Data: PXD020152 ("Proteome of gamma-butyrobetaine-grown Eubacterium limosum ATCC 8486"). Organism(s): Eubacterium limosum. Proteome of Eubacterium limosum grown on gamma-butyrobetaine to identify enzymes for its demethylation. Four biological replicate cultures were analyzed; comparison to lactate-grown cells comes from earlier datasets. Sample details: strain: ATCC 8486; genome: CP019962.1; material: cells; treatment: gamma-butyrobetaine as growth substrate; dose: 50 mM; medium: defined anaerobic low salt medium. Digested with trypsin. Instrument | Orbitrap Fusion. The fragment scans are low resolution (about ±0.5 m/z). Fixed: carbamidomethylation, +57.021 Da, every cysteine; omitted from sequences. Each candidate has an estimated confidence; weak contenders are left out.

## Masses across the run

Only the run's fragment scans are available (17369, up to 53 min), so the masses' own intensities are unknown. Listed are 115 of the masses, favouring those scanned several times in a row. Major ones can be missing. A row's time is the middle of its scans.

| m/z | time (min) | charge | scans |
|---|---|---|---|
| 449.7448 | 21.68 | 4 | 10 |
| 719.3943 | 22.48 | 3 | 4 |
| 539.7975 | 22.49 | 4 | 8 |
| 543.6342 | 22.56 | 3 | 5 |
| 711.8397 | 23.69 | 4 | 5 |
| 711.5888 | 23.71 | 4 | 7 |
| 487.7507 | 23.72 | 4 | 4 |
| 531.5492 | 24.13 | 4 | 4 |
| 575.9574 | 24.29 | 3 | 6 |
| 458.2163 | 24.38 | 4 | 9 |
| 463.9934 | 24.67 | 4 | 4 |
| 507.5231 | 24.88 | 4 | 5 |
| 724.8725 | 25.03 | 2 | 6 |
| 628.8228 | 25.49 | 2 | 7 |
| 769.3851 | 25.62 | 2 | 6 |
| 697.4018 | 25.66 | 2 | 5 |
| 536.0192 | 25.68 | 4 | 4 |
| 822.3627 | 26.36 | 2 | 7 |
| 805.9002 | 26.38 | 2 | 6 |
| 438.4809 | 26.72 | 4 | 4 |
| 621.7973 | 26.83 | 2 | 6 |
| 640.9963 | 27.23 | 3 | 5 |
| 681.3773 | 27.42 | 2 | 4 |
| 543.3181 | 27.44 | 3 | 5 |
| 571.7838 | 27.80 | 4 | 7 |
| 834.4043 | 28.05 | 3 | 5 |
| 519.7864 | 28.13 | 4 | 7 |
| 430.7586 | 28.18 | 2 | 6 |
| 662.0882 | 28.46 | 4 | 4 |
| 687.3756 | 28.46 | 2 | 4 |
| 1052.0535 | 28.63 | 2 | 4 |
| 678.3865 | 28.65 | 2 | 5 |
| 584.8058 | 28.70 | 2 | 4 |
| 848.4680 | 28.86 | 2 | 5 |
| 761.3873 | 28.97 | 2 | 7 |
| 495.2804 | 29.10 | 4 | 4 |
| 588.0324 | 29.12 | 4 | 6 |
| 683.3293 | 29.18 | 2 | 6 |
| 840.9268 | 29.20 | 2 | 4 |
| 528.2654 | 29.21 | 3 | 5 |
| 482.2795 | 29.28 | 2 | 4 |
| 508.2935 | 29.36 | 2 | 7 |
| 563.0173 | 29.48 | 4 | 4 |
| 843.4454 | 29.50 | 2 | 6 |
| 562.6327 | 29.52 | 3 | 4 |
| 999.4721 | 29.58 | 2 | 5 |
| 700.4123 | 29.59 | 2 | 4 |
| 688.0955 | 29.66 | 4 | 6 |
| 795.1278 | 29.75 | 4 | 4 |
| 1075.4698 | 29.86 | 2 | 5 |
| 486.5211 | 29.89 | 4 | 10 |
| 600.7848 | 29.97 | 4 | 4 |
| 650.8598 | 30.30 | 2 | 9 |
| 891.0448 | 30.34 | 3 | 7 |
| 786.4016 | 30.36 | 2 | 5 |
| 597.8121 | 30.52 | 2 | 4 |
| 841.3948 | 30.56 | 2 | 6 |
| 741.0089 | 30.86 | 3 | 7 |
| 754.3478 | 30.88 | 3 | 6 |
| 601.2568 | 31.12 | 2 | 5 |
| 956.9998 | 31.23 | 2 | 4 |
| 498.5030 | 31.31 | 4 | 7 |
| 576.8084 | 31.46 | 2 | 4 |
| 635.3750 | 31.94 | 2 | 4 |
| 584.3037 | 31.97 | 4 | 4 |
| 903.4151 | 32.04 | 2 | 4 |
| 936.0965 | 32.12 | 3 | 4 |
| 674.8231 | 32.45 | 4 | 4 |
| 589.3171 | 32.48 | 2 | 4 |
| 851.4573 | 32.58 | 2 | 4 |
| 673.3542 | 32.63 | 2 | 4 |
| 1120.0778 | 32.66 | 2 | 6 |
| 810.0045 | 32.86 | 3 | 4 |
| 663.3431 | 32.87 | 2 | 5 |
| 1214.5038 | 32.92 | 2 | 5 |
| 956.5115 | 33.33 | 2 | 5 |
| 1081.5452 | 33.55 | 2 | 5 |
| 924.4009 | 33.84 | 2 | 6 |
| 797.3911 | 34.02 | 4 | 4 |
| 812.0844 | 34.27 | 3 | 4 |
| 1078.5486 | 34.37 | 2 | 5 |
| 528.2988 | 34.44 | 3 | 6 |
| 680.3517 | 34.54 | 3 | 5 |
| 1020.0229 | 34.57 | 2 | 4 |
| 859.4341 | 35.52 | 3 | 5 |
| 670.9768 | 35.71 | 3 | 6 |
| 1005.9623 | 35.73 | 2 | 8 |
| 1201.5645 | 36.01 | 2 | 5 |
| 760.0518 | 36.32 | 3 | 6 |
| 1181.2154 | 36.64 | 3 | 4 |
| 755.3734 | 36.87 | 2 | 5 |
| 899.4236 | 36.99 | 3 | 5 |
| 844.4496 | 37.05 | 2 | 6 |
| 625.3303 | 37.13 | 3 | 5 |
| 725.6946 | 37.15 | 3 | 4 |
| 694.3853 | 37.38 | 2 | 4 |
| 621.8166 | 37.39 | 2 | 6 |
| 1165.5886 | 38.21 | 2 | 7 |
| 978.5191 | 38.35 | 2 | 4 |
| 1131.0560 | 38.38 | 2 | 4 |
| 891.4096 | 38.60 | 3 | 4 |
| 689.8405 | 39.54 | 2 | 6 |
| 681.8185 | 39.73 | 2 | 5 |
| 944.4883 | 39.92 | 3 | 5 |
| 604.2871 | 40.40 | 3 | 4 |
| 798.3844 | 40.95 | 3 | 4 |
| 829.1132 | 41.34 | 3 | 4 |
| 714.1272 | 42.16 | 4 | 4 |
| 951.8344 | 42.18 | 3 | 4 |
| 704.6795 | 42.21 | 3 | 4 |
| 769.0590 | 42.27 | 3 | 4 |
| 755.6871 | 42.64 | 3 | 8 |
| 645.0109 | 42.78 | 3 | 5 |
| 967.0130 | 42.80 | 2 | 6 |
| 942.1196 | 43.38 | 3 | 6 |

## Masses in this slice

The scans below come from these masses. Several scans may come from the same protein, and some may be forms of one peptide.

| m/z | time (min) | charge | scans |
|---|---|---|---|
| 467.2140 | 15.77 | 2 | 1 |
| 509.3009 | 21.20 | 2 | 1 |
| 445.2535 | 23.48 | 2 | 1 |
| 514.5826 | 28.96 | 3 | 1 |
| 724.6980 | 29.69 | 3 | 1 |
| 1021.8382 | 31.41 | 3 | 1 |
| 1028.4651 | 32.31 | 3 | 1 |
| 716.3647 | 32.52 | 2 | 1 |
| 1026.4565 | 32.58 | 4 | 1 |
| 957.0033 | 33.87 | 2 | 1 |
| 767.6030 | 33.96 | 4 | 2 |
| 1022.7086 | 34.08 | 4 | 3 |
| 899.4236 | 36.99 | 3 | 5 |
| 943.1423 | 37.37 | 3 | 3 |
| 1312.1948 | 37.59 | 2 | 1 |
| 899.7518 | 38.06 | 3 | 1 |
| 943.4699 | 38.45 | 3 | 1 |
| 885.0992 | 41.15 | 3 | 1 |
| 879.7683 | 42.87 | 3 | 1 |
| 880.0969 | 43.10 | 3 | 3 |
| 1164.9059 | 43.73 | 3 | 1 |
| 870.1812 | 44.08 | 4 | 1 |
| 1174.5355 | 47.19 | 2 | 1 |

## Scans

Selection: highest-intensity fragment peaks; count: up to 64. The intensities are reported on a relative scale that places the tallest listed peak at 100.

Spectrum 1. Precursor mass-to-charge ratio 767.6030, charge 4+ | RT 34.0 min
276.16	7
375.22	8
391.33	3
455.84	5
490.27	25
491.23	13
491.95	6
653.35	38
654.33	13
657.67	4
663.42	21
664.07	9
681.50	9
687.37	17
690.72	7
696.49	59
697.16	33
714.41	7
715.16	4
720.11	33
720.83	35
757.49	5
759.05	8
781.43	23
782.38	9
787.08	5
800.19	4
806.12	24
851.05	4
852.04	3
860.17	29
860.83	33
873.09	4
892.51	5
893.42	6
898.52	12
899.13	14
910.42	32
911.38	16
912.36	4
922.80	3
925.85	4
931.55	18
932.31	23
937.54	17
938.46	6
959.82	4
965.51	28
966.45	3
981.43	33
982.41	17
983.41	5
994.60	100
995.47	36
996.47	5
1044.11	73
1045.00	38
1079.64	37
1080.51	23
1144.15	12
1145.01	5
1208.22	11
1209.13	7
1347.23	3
Rank 1: DGLTDAFNHYHMGITAENVAEQYDVTR, probability 99%
Protein: Acetyl-CoA acetyltransferase (B2M23_01195, A0AAC9QRC8)
What each peak is: 276.16 (y2); 375.22 (y3); 391.33 (y6 2+); 455.84 (y7 2+); 490.27 (y4); 653.35 (y5); 654.33 (y5 isotope); 663.42 (b18 3+); 696.49 (b19 3+); 720.11 (b20 3+); 781.43 (y6); 782.38 (y6 isotope); 787.08 (b14 2+); 860.17 (b23 3+); 873.09 (b16 2+); 892.51 (y7-H2O); 893.42 (y7-NH3); 898.52 (b24 3+); 899.13 (y16 2+); 910.42 (y7); 911.38 (y7 isotope); 931.55 (b25 3+); 937.54 (b17 2+); 981.43 (y8); 982.41 (y8 isotope); 994.60 (b18 2+); 1044.11 (b19 2+); 1079.64 (b20 2+); 1080.51 (y9); 1144.15 (b21 2+); 1208.22 (b22 2+); 1347.23 (b24 2+)

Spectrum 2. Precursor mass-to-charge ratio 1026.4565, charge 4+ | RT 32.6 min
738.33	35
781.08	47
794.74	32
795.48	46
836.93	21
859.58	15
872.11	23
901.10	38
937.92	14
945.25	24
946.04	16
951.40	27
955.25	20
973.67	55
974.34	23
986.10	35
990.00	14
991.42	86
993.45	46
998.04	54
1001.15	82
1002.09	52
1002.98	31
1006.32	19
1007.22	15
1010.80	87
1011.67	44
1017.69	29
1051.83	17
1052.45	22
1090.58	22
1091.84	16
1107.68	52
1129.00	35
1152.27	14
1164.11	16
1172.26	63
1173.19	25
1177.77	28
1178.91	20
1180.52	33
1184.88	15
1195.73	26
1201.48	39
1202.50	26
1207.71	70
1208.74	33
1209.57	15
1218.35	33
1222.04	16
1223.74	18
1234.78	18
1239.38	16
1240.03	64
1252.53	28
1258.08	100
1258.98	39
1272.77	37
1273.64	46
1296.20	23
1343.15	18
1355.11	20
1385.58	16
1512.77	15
Rank 1: DGLTDAFNHYHM[Oxidation]GITAENVAEQYDVTREDQDDFAAK, probability 98%
Protein: Acetyl-CoA acetyltransferase (B2M23_01195, A0AAC9QRC8)
What each peak is: 738.33 (b13 2+); 901.10 (y15 2+); 1001.15 (y17 2+); 1052.45 (b19 2+); 1107.68 (y19 2+); 1152.27 (b21 2+); 1172.26 (y20 2+); 1177.77 (y30 3+); 1201.48 (y31 3+); 1207.71 (y21 2+); 1258.08 (y22 2+); 1296.20 (b34 3+); 1343.15 (y24 2+); 1355.11 (b24 2+)

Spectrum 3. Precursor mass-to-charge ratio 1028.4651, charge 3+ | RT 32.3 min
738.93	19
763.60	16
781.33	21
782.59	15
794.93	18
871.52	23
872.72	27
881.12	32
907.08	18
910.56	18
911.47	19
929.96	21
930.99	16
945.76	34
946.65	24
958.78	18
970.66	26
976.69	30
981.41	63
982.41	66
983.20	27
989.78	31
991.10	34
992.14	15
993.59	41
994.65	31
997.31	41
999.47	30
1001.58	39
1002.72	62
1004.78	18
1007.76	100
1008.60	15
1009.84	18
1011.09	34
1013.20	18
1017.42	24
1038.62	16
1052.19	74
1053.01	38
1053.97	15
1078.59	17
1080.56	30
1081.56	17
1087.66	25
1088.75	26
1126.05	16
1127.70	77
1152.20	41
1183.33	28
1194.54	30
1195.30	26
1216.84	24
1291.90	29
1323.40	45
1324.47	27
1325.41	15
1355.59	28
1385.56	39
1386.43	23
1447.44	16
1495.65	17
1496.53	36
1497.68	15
Compared with scan 1, the neutral mass is about 15.99 Da heavier. Recurring here: scan 1's y6, y7, y8 and y9. Moved by the same mass, divided by the ion's charge: scan 1's b14 2+ to 794.93, b16 2+ to 881.12, b17 2+ to 945.76, b18 2+ to 1002.72, b19 2+ to 1052.19.
Rank 1: DGLTDAFNHYHM[Oxidation]GITAENVAEQYDVTR, probability 90%
Protein: Acetyl-CoA acetyltransferase (B2M23_01195, A0AAC9QRC8)
What each peak is: 781.33 (y6); 794.93 (b14 2+); 881.12 (b16 2+); 907.08 (y16 2+); 910.56 (y7); 945.76 (b17 2+); 981.41 (y8); 1002.72 (b18 2+); 1052.19 (b19 2+); 1078.59 (b20-H2O 2+); 1080.56 (y9); 1081.56 (y9 isotope); 1087.66 (b20 2+); 1152.20 (b21 2+); 1194.54 (y10); 1291.90 (y22 2+); 1323.40 (y11); 1324.47 (y11 isotope); 1495.65 (y13)

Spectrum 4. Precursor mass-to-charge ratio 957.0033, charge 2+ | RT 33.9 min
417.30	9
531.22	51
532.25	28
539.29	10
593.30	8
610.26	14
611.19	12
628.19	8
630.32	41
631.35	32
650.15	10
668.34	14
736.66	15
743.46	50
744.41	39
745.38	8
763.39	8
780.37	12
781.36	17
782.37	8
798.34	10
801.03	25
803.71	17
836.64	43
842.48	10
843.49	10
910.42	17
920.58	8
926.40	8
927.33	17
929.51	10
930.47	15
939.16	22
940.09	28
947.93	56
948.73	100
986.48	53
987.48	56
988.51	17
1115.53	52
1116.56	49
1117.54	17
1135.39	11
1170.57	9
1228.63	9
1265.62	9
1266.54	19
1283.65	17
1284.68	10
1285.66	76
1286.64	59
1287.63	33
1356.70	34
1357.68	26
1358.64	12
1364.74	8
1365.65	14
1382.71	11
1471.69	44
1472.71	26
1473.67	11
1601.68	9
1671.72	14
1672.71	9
Rank 1: QIAEN[Deamidated]AGLEGSVIVNELR, probability 95%
Protein: Chaperonin GroEL (groEL, A0AAC9W3R0)
What each peak is: 417.30 (y3); 531.22 (y4); 539.29 (b5-H2O); 610.26 (b6-H2O); 628.19 (b6); 630.32 (y5); 668.34 (b7-NH3); 743.46 (y6); 780.37 (b8-H2O); 781.36 (b8-NH3); 782.37 (b8-NH3 isotope); 798.34 (b8); 801.03 (y15 2+); 836.64 (y16 2+); 842.48 (y7); 910.42 (b9-NH3); 927.33 (b9); 929.51 (y8); 947.93 (precursor-H2O 2+); 986.48 (y9); 1115.53 (y10); 1170.57 (b12); 1228.63 (y11); 1265.62 (b13-H2O); 1266.54 (b13-NH3); 1283.65 (b13); 1284.68 (b13 isotope); 1285.66 (y12); 1286.64 (y12 isotope); 1356.70 (y13); 1357.68 (y13 isotope); 1364.74 (b14-H2O); 1365.65 (b14-NH3); 1382.71 (b14); 1471.69 (y14); 1472.71 (y14 isotope); 1671.72 (y16); 1672.71 (y16 isotope)

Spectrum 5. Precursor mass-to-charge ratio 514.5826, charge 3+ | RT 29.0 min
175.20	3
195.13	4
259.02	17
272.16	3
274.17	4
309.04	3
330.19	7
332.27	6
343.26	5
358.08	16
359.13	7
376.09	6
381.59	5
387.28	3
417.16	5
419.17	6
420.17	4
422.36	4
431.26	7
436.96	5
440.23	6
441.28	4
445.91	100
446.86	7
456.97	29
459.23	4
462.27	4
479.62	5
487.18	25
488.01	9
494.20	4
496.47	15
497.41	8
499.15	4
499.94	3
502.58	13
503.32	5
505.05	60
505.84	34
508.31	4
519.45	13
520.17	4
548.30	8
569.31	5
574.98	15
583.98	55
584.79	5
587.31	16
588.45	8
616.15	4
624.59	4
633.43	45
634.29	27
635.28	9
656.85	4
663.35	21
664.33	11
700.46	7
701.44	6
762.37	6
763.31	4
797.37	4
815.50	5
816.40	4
Rank 1: EM[Oxidation]VEFKVDEFPR, probability 99%
Protein: Acetyl-CoA acetyltransferase (B2M23_01195, A0AAC9QRC8)
What each peak is: 175.20 (y1); 259.02 (b2-H2O); 272.16 (y2); 358.08 (b3-H2O); 376.09 (b3); 419.17 (y3); 440.23 (b7 2+); 445.91 (y7 2+); 487.18 (b4-H2O); 488.01 (b4-H2O isotope); 505.05 (b4); 519.45 (y8 2+); 548.30 (y4); 574.98 (y9-H2O 2+); 583.98 (y9 2+); 633.43 (y10 2+); 663.35 (y5); 664.33 (y5 isotope)

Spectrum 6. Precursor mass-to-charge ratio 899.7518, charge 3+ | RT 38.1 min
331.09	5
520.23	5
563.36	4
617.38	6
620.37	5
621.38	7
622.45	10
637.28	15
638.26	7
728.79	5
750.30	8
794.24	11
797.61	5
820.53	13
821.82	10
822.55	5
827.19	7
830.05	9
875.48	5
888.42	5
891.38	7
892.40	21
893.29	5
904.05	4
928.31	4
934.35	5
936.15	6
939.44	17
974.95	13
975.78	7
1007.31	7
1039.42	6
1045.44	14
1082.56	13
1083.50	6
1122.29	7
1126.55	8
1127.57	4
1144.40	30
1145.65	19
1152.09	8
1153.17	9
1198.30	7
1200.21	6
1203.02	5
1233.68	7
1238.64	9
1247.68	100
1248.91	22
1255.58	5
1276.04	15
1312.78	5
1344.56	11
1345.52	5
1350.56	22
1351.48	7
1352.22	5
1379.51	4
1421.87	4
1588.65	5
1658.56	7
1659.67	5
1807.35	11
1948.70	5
Rank 1: AGLTIDDMDLVEAN[Deamidated]EAFAAQSCAVGK, probability 50% / AGLTIDDMDLVEANEAFAAQ[Deamidated]SCAVGK, probability 10% / something unlisted, probability 40%
Protein: Acetyl-CoA acetyltransferase (B2M23_01195, A0AAC9QRC8), if the peptide is right
What each peak is (top candidate): 621.38 (y6); 637.28 (b12 2+); 820.53 (y8); 821.82 (b16-H2O 2+ or b16-NH3 2+); 827.19 (y16 2+); 891.38 (y9); 904.05 (b17 2+); 939.44 (b18 2+); 974.95 (b19 2+); 1045.44 (b10); 1082.56 (b21 2+); 1126.55 (b11-H2O); 1127.57 (b11-H2O isotope); 1144.40 (b11); 1198.30 (b23 2+); 1238.64 (y12); 1247.68 (b24 2+); 1255.58 (b12-H2O); 1276.04 (b25 2+); 1344.56 (b13); 1345.52 (b13 isotope); 1588.65 (b15); 1948.70 (b19)

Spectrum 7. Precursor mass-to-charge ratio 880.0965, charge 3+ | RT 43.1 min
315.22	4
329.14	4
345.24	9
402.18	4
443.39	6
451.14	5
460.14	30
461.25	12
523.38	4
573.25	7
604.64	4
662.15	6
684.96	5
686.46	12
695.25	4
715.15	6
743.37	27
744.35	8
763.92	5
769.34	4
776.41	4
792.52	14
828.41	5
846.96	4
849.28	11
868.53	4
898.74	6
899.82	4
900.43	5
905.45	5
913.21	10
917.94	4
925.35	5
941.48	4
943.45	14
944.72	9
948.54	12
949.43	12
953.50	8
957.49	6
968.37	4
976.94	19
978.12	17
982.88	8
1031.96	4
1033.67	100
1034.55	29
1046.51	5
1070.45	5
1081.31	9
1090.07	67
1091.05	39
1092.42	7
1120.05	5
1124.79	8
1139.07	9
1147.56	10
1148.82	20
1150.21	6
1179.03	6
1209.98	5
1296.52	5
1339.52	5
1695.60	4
Rank 1: DAGVGFN[Deamidated]AATGEFVNMIEAGIIDPTK, probability 98%
Protein: Chaperonin GroEL (groEL, A0AAC9W3R0)
What each peak is: 345.24 (y3); 460.14 (y4); 461.25 (y4 isotope); 573.25 (y5); 662.15 (b7); 686.46 (y6); 743.37 (y7); 744.35 (y7 isotope); 905.45 (b10); 913.21 (b18 2+); 917.94 (y17 2+); 943.45 (y9); 948.54 (b19 2+); 953.50 (y18 2+); 976.94 (b20 2+); 1033.67 (b21 2+); 1046.51 (y20 2+); 1081.31 (b22-H2O 2+); 1090.07 (b22 2+); 1120.05 (y21 2+); 1147.56 (b23 2+); 1148.82 (y22 2+); 1695.60 (b17)

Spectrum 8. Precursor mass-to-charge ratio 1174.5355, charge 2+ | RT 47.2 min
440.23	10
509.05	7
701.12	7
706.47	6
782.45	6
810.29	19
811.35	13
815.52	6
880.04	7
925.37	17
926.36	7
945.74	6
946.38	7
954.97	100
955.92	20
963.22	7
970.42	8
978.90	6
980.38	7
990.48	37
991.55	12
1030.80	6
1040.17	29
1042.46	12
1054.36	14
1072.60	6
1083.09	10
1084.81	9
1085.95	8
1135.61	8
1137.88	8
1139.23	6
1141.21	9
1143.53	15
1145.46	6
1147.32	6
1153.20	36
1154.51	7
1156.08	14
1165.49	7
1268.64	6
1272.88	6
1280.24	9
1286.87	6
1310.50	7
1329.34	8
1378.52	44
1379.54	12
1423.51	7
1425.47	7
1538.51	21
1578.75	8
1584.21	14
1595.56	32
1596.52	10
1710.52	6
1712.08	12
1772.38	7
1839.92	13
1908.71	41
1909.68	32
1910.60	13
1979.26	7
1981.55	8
Rank 1: no confident match

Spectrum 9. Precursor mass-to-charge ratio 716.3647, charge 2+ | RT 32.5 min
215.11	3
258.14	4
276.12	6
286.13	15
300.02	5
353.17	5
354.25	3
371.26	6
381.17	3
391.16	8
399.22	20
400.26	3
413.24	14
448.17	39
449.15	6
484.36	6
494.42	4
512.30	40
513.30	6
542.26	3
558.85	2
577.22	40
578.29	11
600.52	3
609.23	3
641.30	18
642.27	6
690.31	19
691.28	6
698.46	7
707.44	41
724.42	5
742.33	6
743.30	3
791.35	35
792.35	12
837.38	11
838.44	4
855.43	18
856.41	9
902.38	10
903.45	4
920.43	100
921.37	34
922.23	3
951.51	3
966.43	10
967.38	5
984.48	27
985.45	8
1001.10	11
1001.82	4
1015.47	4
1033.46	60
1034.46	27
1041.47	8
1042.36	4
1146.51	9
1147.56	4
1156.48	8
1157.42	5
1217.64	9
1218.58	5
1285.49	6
Rank 1: VDALIETLEGDEK, probability 99%
Protein: Chaperonin GroEL (groEL, A0AAC9W3R0)
What each peak is: 215.11 (b2); 276.12 (y2); 286.13 (b3); 371.26 (a4); 381.17 (b4-H2O); 391.16 (y3); 399.22 (b4); 400.26 (b4 isotope); 448.17 (y4); 449.15 (y4 isotope); 484.36 (a5); 494.42 (b5-H2O); 512.30 (b5); 513.30 (b5 isotope); 577.22 (y5); 578.29 (y5 isotope); 609.23 (y11 2+); 641.30 (b6); 642.27 (b6 isotope); 690.31 (y6); 691.28 (y6 isotope); 707.44 (precursor-H2O 2+); 724.42 (b7-H2O); 742.33 (b7); 743.30 (b7 isotope); 791.35 (y7); 792.35 (y7 isotope); 837.38 (b8-H2O); 855.43 (b8); 856.41 (b8 isotope); 902.38 (y8-H2O); 920.43 (y8); 921.37 (y8 isotope); 966.43 (b9-H2O); 967.38 (b9-H2O isotope); 984.48 (b9); 985.45 (b9 isotope); 1015.47 (y9-H2O); 1033.46 (y9); 1034.46 (y9 isotope); 1041.47 (b10); 1042.36 (b10 isotope); 1146.51 (y10); 1147.56 (y10 isotope); 1156.48 (b11); 1157.42 (b11 isotope); 1217.64 (y11); 1218.58 (y11 isotope); 1285.49 (b12)

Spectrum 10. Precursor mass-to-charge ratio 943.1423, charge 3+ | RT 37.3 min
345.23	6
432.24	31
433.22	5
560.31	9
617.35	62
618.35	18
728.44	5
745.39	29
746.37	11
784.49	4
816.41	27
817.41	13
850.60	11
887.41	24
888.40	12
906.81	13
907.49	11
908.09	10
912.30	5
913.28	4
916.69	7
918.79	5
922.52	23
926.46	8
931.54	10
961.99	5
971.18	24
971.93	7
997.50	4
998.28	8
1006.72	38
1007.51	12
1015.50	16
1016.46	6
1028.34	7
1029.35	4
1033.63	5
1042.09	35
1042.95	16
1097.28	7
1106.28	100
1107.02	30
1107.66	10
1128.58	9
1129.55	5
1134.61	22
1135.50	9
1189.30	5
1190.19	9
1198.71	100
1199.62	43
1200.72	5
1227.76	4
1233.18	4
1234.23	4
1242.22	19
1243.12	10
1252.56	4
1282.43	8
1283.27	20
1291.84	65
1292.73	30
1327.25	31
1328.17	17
Rank 1: AGVKPEDVDEVLMGCVLQAAQGQSVAR, probability 99%
Protein: Acetyl-CoA acetyltransferase (B2M23_01195, A0AAC9QRC8)
What each peak is: 345.23 (y3); 432.24 (y4); 433.22 (y4 isotope); 560.31 (y5); 617.35 (y6); 618.35 (y6 isotope); 728.44 (y7-NH3); 745.39 (y7); 746.37 (y7 isotope); 816.41 (y8); 817.41 (y8 isotope); 850.60 (b16 2+); 887.41 (y9); 888.40 (y9 isotope); 906.81 (b17 2+); 961.99 (b18-H2O 2+); 971.18 (b18 2+); 1006.72 (b19 2+); 1015.50 (y10); 1042.09 (b20 2+); 1106.28 (b21 2+); 1128.58 (y11); 1129.55 (y11 isotope); 1134.61 (b22 2+); 1198.71 (b23 2+); 1227.76 (y12); 1233.18 (b24-H2O 2+); 1242.22 (b24 2+); 1252.56 (b12); 1291.84 (b25 2+); 1327.25 (b26 2+)

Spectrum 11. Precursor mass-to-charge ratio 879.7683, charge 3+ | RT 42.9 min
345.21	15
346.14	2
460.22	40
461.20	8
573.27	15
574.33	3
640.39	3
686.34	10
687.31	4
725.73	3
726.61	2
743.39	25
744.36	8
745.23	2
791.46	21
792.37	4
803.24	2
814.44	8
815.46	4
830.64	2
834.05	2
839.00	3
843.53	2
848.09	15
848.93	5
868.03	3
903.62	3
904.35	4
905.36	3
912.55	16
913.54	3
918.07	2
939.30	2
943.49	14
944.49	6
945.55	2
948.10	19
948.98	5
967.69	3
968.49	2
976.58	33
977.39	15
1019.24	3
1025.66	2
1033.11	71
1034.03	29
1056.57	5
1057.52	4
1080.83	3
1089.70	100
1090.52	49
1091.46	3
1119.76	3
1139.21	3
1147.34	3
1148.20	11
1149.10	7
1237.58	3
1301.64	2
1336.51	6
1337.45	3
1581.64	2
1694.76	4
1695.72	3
Relative to scan 7, the neutral mass is about 0.98 Da lighter. Shared peaks include that scan's b22 2+, y3, y4, y5, y6, y7, y9 and y21 2+.
Rank 1: DAGVGFNAATGEFVNMIEAGIIDPTK, probability 99%
Protein: Chaperonin GroEL (groEL, A0AAC9W3R0)
What each peak is: 345.21 (y3); 460.22 (y4); 461.20 (y4 isotope); 573.27 (y5); 574.33 (y5 isotope); 686.34 (y6); 687.31 (y6 isotope); 725.73 (b15 2+); 743.39 (y7); 744.36 (y7 isotope); 791.46 (b16 2+); 803.24 (b9); 814.44 (y8); 815.46 (y8 isotope); 848.09 (b17 2+); 904.35 (b10); 905.36 (b10 isotope); 912.55 (b18 2+); 943.49 (y9); 944.49 (y9 isotope); 948.10 (b19 2+); 976.58 (b20 2+); 1033.11 (b21 2+); 1056.57 (y10); 1057.52 (y10 isotope); 1089.70 (b22 2+); 1119.76 (y21 2+); 1148.20 (y22 2+); 1237.58 (b13); 1301.64 (y12); 1336.51 (b14); 1337.45 (b14 isotope); 1581.64 (b16); 1694.76 (b17); 1695.72 (b17 isotope)

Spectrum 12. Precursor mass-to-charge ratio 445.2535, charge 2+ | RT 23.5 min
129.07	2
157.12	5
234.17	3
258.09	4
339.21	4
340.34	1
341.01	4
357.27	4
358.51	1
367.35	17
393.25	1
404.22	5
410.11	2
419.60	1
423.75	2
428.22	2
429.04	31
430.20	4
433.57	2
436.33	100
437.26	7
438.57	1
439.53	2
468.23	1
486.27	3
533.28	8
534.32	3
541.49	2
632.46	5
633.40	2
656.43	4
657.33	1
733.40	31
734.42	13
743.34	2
Rank 1: GVTVEGISK, probability 99%
Protein: Acetyl-CoA acetyltransferase (B2M23_01195, A0AAC9QRC8)
What each peak is: 157.12 (b2); 234.17 (y2); 258.09 (b3); 339.21 (b4-H2O); 357.27 (b4); 367.35 (y7 2+); 404.22 (y4); 436.33 (precursor-H2O 2+); 468.23 (b5-H2O); 486.27 (b5); 533.28 (y5); 534.32 (y5 isotope); 632.46 (y6); 633.40 (y6 isotope); 656.43 (b7); 657.33 (b7 isotope); 733.40 (y7); 734.42 (y7 isotope); 743.34 (b8)

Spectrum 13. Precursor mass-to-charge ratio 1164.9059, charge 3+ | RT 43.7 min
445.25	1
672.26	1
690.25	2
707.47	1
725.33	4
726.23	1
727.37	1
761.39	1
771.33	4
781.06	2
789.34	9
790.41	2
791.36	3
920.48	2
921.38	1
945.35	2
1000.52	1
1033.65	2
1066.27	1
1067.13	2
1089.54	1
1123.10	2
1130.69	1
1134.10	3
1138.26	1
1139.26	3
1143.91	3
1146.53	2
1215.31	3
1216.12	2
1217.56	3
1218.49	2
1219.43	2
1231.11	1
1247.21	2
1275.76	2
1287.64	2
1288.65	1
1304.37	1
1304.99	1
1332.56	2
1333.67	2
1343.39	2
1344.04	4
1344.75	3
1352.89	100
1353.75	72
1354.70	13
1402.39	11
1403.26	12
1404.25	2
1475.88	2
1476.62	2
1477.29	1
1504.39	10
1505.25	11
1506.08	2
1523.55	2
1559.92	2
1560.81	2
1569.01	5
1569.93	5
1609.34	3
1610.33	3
Against scan 9, the neutral mass is about 2060.98 Da heavier. Shared peaks include scan 9's y7, y8 and y11.
Rank 1: AGVEEGM[Oxidation]VPGGGSAFIETLDKVDALIETLEGDEK, probability 99%
Protein: Chaperonin GroEL (groEL, A0AAC9W3R0)
What each peak is: 771.33 (b8-H2O); 789.34 (b8); 790.41 (b8 isotope); 791.36 (y7); 920.48 (y8); 921.38 (y8 isotope); 1215.31 (b14); 1216.12 (b14 isotope); 1217.56 (y11); 1218.49 (y11 isotope); 1275.76 (y24 2+); 1352.89 (y26 2+); 1402.39 (y27 2+ or b28 2+); 1504.39 (y29 2+); 1569.01 (y30 2+); 1609.34 (b32 2+)

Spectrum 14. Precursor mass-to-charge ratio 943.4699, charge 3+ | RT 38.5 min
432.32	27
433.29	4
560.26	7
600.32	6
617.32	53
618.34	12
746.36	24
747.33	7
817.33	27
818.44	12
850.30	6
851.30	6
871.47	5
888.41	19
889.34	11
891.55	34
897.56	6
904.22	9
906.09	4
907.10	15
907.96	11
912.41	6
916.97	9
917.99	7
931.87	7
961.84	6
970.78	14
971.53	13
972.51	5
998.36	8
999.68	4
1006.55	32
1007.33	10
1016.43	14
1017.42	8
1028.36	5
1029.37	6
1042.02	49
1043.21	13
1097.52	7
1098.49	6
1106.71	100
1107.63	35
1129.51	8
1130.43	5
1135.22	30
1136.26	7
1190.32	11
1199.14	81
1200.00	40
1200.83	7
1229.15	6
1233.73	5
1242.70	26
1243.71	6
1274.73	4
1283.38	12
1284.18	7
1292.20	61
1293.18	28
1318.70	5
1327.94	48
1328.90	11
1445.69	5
Against scan 10, the neutral mass is about 0.98 Da heavier. Shared peaks include that scan's b20 2+, b21 2+, b23 2+, b24 2+, b25 2+, y4, y5 and y6.
Rank 1: AGVKPEDVDEVLMGCVLQAAQ[Deamidated]GQSVAR, probability 95%
Protein: Acetyl-CoA acetyltransferase (B2M23_01195, A0AAC9QRC8)
What each peak is: 432.32 (y4); 433.29 (y4 isotope); 560.26 (y5); 600.32 (y6-NH3); 617.32 (y6); 618.34 (y6 isotope); 746.36 (y7); 747.33 (y7 isotope); 817.33 (y8); 818.44 (y8 isotope); 850.30 (b16 2+); 871.47 (y9-NH3); 888.41 (y9); 889.34 (y9 isotope); 907.10 (b17 2+); 970.78 (b18 2+); 1006.55 (b19 2+); 1016.43 (y10); 1017.42 (y10 isotope); 1042.02 (b20 2+); 1097.52 (b21-H2O 2+); 1106.71 (b21 2+); 1129.51 (y11); 1130.43 (y11 isotope); 1135.22 (b22 2+); 1190.32 (b23-H2O 2+); 1199.14 (b23 2+); 1233.73 (b24-H2O 2+); 1242.70 (b24 2+); 1283.38 (b25-H2O 2+); 1292.20 (b25 2+); 1318.70 (b26-H2O 2+); 1327.94 (b26 2+); 1445.69 (y14)

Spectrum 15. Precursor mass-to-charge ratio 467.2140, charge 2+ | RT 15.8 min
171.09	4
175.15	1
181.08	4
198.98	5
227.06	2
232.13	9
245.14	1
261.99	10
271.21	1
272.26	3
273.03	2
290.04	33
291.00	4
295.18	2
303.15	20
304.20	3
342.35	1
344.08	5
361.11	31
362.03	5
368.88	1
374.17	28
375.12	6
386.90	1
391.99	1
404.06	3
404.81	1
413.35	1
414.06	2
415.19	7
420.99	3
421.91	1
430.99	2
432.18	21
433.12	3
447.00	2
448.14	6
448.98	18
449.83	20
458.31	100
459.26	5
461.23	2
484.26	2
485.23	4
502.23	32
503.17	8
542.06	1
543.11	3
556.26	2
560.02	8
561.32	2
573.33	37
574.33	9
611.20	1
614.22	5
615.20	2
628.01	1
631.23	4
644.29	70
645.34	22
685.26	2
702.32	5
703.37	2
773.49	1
Rank 1: CEAAQAAGR, probability 99%
Protein: Acetyl-CoA acetyltransferase (B2M23_01195, A0AAC9QRC8)
What each peak is: 232.13 (y2); 261.99 (a2); 290.04 (b2); 303.15 (y3); 361.11 (b3); 362.03 (b3 isotope); 374.17 (y4); 375.12 (y4 isotope); 432.18 (b4); 433.12 (b4 isotope); 458.31 (precursor-H2O 2+); 485.23 (y5-NH3); 502.23 (y5); 503.17 (y5 isotope); 543.11 (b5-NH3); 573.33 (y6); 574.33 (y6 isotope); 614.22 (b6-NH3); 615.20 (b6-NH3 isotope); 631.23 (b6); 644.29 (y7); 645.34 (y7 isotope); 685.26 (b7-NH3); 702.32 (b7); 703.37 (b7 isotope)

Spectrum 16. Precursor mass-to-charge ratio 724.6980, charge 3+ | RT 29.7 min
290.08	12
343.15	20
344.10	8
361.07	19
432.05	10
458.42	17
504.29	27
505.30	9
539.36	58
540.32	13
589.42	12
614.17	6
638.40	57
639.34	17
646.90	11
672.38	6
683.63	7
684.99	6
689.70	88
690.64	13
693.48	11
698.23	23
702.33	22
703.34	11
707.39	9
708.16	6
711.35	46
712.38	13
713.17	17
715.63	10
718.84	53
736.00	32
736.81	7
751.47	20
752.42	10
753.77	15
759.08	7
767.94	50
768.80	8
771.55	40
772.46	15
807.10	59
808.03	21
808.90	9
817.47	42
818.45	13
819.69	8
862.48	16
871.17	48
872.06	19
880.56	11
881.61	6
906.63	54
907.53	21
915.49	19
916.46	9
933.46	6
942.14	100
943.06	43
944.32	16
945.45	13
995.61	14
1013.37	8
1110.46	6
Relative to scan 15, this peptide measures about 1238.66 Da heavier. Recurring here: scan 15's b2, b3 and b4.
Rank 1: CEAAQAAGRFDDEIVPVPVK, probability 99%
Protein: Acetyl-CoA acetyltransferase (B2M23_01195, A0AAC9QRC8)
What each peak is: 290.08 (b2); 343.15 (y3); 361.07 (b3); 432.05 (b4); 458.42 (b9 2+); 539.36 (y5); 540.32 (y5 isotope); 589.42 (b11 2+); 614.17 (b6-NH3); 638.40 (y6); 639.34 (y6 isotope); 646.90 (b12 2+); 702.33 (b7 or b13-H2O 2+); 707.39 (y12 2+); 711.35 (b13 2+); 718.84 (precursor-H2O 3+); 736.00 (y13 2+); 751.47 (y7); 752.42 (y7 isotope); 767.94 (b14 2+); 771.55 (y14 2+); 807.10 (y15 2+); 817.47 (b15 2+); 871.17 (y16 2+); 880.56 (y8); 881.61 (y8 isotope); 906.63 (y17 2+); 915.49 (b9 or b17 2+); 942.14 (y18 2+); 995.61 (y9); 1013.37 (b19 2+); 1110.46 (y10)

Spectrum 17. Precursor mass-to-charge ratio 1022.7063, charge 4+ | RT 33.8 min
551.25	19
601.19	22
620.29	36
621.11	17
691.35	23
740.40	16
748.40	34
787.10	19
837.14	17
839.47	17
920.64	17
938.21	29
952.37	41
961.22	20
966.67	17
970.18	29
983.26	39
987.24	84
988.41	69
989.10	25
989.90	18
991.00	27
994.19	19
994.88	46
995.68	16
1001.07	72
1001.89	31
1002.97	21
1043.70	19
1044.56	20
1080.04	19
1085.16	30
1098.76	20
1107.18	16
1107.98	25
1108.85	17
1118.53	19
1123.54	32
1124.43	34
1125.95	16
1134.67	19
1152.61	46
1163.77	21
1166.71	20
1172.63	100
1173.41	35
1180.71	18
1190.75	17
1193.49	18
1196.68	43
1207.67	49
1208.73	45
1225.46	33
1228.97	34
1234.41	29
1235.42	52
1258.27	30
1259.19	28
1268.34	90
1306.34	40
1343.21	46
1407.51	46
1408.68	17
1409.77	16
Rank 1: DGLTDAFN[Deamidated]HYHMGITAENVAEQYDVTREDQDDFAAK, probability 45% / DGLTDAFNHYHMGITAEN[Deamidated]VAEQYDVTREDQDDFAAK, probability 35% / something unlisted, probability 20%
Protein: Acetyl-CoA acetyltransferase (B2M23_01195, A0AAC9QRC8), if the peptide is right
What each peak is (top candidate): 551.25 (y5); 837.14 (y14 2+); 938.21 (b17 2+); 994.88 (b18 2+); 1001.07 (y17 2+); 1044.56 (b19 2+); 1080.04 (b20 2+); 1085.16 (y28 3+); 1107.98 (y19 2+); 1118.53 (b10-NH3); 1123.54 (y29 3+); 1207.67 (y21 2+); 1258.27 (y22 2+); 1268.34 (y33 3+); 1343.21 (y24 2+)

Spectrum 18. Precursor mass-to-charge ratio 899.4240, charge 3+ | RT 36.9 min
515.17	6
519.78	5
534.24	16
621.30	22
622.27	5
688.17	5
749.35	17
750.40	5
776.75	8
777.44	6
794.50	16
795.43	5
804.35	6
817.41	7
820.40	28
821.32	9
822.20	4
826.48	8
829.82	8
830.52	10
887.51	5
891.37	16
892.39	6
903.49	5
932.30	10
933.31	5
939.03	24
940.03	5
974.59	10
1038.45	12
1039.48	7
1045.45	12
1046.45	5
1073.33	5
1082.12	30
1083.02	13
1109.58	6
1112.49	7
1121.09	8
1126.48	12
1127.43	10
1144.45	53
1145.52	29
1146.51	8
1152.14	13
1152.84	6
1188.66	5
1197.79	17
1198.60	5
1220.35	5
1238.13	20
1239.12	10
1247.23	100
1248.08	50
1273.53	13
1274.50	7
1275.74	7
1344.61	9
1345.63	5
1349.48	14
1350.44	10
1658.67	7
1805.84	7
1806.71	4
Rank 1: AGLTIDDMDLVEANEAFAAQSCAVGK, probability 99%
Protein: Acetyl-CoA acetyltransferase (B2M23_01195, A0AAC9QRC8)
What each peak is: 519.78 (y10 2+); 534.24 (y5); 621.30 (y6); 622.27 (y6 isotope); 749.35 (y7); 750.40 (y7 isotope); 776.75 (y15 2+); 794.50 (b15 2+); 820.40 (y8); 821.32 (y8 isotope); 826.48 (y16 2+); 829.82 (b16 2+); 891.37 (y9); 892.39 (y9 isotope); 903.49 (b17 2+); 932.30 (b9); 933.31 (b9 isotope); 939.03 (b18 2+); 974.59 (b19 2+); 1038.45 (y10); 1039.48 (y10 isotope); 1045.45 (b10); 1046.45 (b10 isotope); 1082.12 (b21 2+); 1109.58 (y11); 1121.09 (y21 2+); 1126.48 (b11-H2O); 1127.43 (b11-H2O isotope); 1144.45 (b11); 1145.52 (b11 isotope); 1188.66 (b23-H2O 2+); 1197.79 (b23 2+); 1238.13 (b24-H2O 2+); 1247.23 (b24 2+); 1273.53 (b12); 1274.50 (b12 isotope); 1344.61 (b13); 1345.63 (b13 isotope); 1658.67 (b16); 1805.84 (b17); 1806.71 (b17 isotope)

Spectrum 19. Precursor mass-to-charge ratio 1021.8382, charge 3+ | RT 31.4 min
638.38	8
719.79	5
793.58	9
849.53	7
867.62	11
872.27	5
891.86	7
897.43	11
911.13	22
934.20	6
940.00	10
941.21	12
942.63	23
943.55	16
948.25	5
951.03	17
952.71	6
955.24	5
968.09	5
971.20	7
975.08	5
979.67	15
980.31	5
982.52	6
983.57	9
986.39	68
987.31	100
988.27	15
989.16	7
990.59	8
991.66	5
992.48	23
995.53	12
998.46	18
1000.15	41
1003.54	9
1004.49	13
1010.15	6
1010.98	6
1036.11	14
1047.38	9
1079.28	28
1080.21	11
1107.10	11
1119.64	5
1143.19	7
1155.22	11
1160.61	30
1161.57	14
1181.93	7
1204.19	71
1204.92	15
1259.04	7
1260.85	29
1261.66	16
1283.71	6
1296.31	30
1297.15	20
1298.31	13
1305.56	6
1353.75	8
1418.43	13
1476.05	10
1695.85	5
Rank 1: unidentified

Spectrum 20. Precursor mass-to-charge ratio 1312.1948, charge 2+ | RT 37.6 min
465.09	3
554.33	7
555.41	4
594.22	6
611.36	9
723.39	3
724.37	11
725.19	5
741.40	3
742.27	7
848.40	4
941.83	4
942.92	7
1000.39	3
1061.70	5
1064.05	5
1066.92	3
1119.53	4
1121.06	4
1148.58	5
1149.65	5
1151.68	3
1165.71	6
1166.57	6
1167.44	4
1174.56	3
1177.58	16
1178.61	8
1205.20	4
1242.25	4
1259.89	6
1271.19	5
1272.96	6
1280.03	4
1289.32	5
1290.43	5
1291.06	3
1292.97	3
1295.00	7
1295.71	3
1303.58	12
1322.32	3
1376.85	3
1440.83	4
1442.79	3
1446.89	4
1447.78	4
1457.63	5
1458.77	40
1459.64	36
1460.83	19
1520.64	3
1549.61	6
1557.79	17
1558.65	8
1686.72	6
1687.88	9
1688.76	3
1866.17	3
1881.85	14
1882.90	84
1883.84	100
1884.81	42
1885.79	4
Rank 1: QSAVNAGIPVEVPALTLN[Deamidated]NLCGSGLK, probability 75% / QSAVNAGIPVEVPALTLNN[Deamidated]LCGSGLK, probability 10% / something unlisted, probability 15%
Protein: Acetyl-CoA acetyltransferase (B2M23_01195, A0AAC9QRC8)
What each peak is (top candidate): 554.33 (b6-NH3); 611.36 (b7-NH3); 723.39 (b8-H2O); 724.37 (b8-NH3); 725.19 (b8-NH3 isotope); 741.40 (b8); 848.40 (y8); 1148.58 (b12-NH3); 1165.71 (b12); 1177.58 (y11); 1178.61 (y11 isotope); 1440.83 (y14-H2O); 1446.89 (b15); 1447.78 (b15 isotope); 1458.77 (y14); 1459.64 (y14 isotope); 1557.79 (y15); 1558.65 (y15 isotope); 1882.90 (y18); 1883.84 (y18 isotope)

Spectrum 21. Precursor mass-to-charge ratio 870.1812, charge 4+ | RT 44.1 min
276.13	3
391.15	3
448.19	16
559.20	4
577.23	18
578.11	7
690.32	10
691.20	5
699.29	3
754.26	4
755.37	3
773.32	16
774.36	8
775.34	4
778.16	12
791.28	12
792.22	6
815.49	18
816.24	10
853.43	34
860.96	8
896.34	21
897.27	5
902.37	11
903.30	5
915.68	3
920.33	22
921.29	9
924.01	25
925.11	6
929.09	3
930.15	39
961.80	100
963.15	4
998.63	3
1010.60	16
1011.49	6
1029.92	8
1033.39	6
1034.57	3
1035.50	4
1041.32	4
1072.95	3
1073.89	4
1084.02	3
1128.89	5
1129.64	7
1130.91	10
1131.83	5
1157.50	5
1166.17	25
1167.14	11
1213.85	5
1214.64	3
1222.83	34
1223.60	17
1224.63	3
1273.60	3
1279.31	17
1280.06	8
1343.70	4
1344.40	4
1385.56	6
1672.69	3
Rank 1: AGVEEGMVPGGGSAFIETLDKVDALIETLEGDEK via the M+1 peak, probability 90%
Protein: Chaperonin GroEL (groEL, A0AAC9W3R0)
What each peak is: 276.13 (y2); 391.15 (y3); 448.19 (y4); 559.20 (y5-H2O); 577.23 (y5); 578.11 (y5 isotope); 690.32 (y6); 691.20 (y6 isotope); 773.32 (b8); 791.28 (y7); 792.22 (y7 isotope); 920.33 (y8); 921.29 (y8 isotope); 1033.39 (y9); 1034.57 (y9 isotope); 1041.32 (b12); 1072.95 (b22 2+); 1129.64 (y10-NH3); 1166.17 (b24 2+); 1222.83 (b25 2+); 1279.31 (b26 2+)

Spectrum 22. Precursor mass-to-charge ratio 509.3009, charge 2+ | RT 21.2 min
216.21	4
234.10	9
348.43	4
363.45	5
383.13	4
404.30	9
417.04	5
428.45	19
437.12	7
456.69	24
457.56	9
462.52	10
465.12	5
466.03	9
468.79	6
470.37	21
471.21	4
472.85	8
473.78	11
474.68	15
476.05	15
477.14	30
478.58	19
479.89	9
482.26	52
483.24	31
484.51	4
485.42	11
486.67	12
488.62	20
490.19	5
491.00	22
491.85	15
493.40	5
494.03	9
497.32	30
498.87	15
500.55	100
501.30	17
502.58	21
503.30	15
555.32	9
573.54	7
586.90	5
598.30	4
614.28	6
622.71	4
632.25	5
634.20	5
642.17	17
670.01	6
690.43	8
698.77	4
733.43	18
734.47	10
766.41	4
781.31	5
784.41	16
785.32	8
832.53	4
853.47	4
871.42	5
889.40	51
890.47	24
Against scan 12, this peptide measures about 128.09 Da heavier. Shared peaks include that scan's y2, y4, y6 and y7. Moved by the same mass: that scan's b4 to 485.42 (b5 here), b7 to 784.41 (b8 here).
Rank 1: KGVTVEGISK, probability 99%
Protein: Acetyl-CoA acetyltransferase (B2M23_01195, A0AAC9QRC8)
What each peak is: 216.21 (y2-H2O); 234.10 (y2); 404.30 (y4); 485.42 (b5); 500.55 (precursor-H2O 2+); 632.25 (y6); 733.43 (y7); 734.47 (y7 isotope); 766.41 (b8-H2O); 784.41 (b8); 785.32 (b8 isotope); 832.53 (y8); 853.47 (b9-H2O); 889.40 (y9); 890.47 (y9 isotope)

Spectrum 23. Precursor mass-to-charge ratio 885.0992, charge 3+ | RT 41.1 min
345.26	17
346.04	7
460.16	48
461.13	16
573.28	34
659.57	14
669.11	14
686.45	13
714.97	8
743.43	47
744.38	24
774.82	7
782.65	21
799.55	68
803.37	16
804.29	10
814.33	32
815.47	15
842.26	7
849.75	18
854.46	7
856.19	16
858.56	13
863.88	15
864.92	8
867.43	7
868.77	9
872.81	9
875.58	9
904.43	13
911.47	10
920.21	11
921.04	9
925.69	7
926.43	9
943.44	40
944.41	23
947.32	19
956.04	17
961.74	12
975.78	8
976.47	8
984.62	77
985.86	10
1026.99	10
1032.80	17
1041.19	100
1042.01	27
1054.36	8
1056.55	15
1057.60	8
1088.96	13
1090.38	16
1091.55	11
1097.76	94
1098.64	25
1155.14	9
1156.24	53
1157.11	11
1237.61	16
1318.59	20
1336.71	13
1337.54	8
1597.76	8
Relative to scan 11, this peptide measures about 15.99 Da heavier. The peaks in common include that scan's y3, y4, y5, y6, y7, y8, y9 and y10. Moved by the same mass, divided by the ion's charge: scan 11's b16 to 1597.76, b16 2+ to 799.55, b17 2+ to 856.19, b19 2+ to 956.04, b20 2+ to 984.62.
Rank 1: DAGVGFNAATGEFVNM[Oxidation]IEAGIIDPTK, probability 99%
Protein: Chaperonin GroEL (groEL, A0AAC9W3R0)
What each peak is: 345.26 (y3); 460.16 (y4); 461.13 (y4 isotope); 573.28 (y5); 669.11 (b14 2+); 686.45 (y6); 743.43 (y7); 744.38 (y7 isotope); 782.65 (y14 2+); 799.55 (b16 2+); 803.37 (b9); 804.29 (b9 isotope); 814.33 (y8); 815.47 (y8 isotope); 856.19 (b17 2+); 875.58 (y16 2+); 904.43 (b10); 911.47 (b18-H2O 2+); 926.43 (y9-NH3 or y17 2+); 943.44 (y9); 956.04 (b19 2+); 961.74 (y18 2+); 984.62 (b20 2+); 1041.19 (b21 2+); 1054.36 (y20 2+); 1056.55 (y10); 1057.60 (y10 isotope); 1090.38 (b12); 1091.55 (b12 isotope); 1097.76 (b22 2+); 1155.14 (b23 2+); 1156.24 (y22 2+); 1237.61 (b13); 1318.59 (b14-H2O); 1336.71 (b14); 1337.54 (b14 isotope); 1597.76 (b16)

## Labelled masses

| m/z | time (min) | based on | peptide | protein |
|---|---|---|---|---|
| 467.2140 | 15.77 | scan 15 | CEAAQAAGR | Acetyl-CoA acetyltransferase (A0AAC9QRC8) |
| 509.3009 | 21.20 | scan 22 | KGVTVEGISK | Acetyl-CoA acetyltransferase (A0AAC9QRC8) |
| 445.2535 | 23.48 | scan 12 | GVTVEGISK | Acetyl-CoA acetyltransferase (A0AAC9QRC8) |
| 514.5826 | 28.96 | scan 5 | EM[Oxidation]VEFKVDEFPR | Acetyl-CoA acetyltransferase (A0AAC9QRC8) |
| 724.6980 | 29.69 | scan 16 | CEAAQAAGRFDDEIVPVPVK | Acetyl-CoA acetyltransferase (A0AAC9QRC8) |
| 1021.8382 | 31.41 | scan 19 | no label | - |
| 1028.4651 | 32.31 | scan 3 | DGLTDAFNHYHM[Oxidation]GITAENVAEQYDVTR | Acetyl-CoA acetyltransferase (A0AAC9QRC8) |
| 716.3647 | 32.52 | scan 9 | VDALIETLEGDEK | groEL |
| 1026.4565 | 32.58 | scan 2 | DGLTDAFNHYHM[Oxidation]GITAENVAEQYDVTREDQDDFAAK | Acetyl-CoA acetyltransferase (A0AAC9QRC8) |
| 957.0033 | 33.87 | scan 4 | QIAEN[Deamidated]AGLEGSVIVNELR | groEL |
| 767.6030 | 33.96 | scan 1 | DGLTDAFNHYHMGITAENVAEQYDVTR | Acetyl-CoA acetyltransferase (A0AAC9QRC8) |
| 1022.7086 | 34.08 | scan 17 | DGLTDAFN[Deamidated]HYHMGITAENVAEQYDVTREDQDDFAAK (only a guess) | Acetyl-CoA acetyltransferase (A0AAC9QRC8), if the peptide is right |
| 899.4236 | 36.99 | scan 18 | AGLTIDDMDLVEANEAFAAQSCAVGK | Acetyl-CoA acetyltransferase (A0AAC9QRC8) |
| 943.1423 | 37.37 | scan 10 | AGVKPEDVDEVLMGCVLQAAQGQSVAR | Acetyl-CoA acetyltransferase (A0AAC9QRC8) |
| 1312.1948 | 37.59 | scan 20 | QSAVNAGIPVEVPALTLN[Deamidated]NLCGSGLK (site uncertain) | Acetyl-CoA acetyltransferase (A0AAC9QRC8) |
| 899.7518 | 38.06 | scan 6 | AGLTIDDMDLVEAN[Deamidated]EAFAAQSCAVGK (uncertain) | Acetyl-CoA acetyltransferase (A0AAC9QRC8), if the peptide is right |
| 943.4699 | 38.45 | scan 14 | AGVKPEDVDEVLMGCVLQAAQ[Deamidated]GQSVAR | Acetyl-CoA acetyltransferase (A0AAC9QRC8) |
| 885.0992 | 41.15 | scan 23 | DAGVGFNAATGEFVNM[Oxidation]IEAGIIDPTK | groEL |
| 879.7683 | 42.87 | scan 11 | DAGVGFNAATGEFVNMIEAGIIDPTK | groEL |
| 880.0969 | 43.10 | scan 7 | DAGVGFN[Deamidated]AATGEFVNMIEAGIIDPTK | groEL |
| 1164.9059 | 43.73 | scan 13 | AGVEEGM[Oxidation]VPGGGSAFIETLDKVDALIETLEGDEK | groEL |
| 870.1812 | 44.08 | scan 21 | AGVEEGMVPGGGSAFIETLDKVDALIETLEGDEK via the M+1 peak | groEL |
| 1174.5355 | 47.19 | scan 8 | no label | - |

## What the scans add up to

- Scans 1, 2, 3, 5, 10, 12, 14, 15, 16, 18, 20 and 22: 10 peptides of Acetyl-CoA acetyltransferase (B2M23_01195, A0AAC9QRC8). These scans cover residues 42-94, 147-182, 187-206, 210-231 and 304-329 of its 393 residues. Scans 6 and 17 may belong here too.
- Scans 4, 7, 9, 11, 13, 21 and 23: 4 peptides of Chaperonin GroEL (groEL, A0AAC9W3R0). These scans cover residues 403-436, 452-469 and 472-497 of its 542 residues.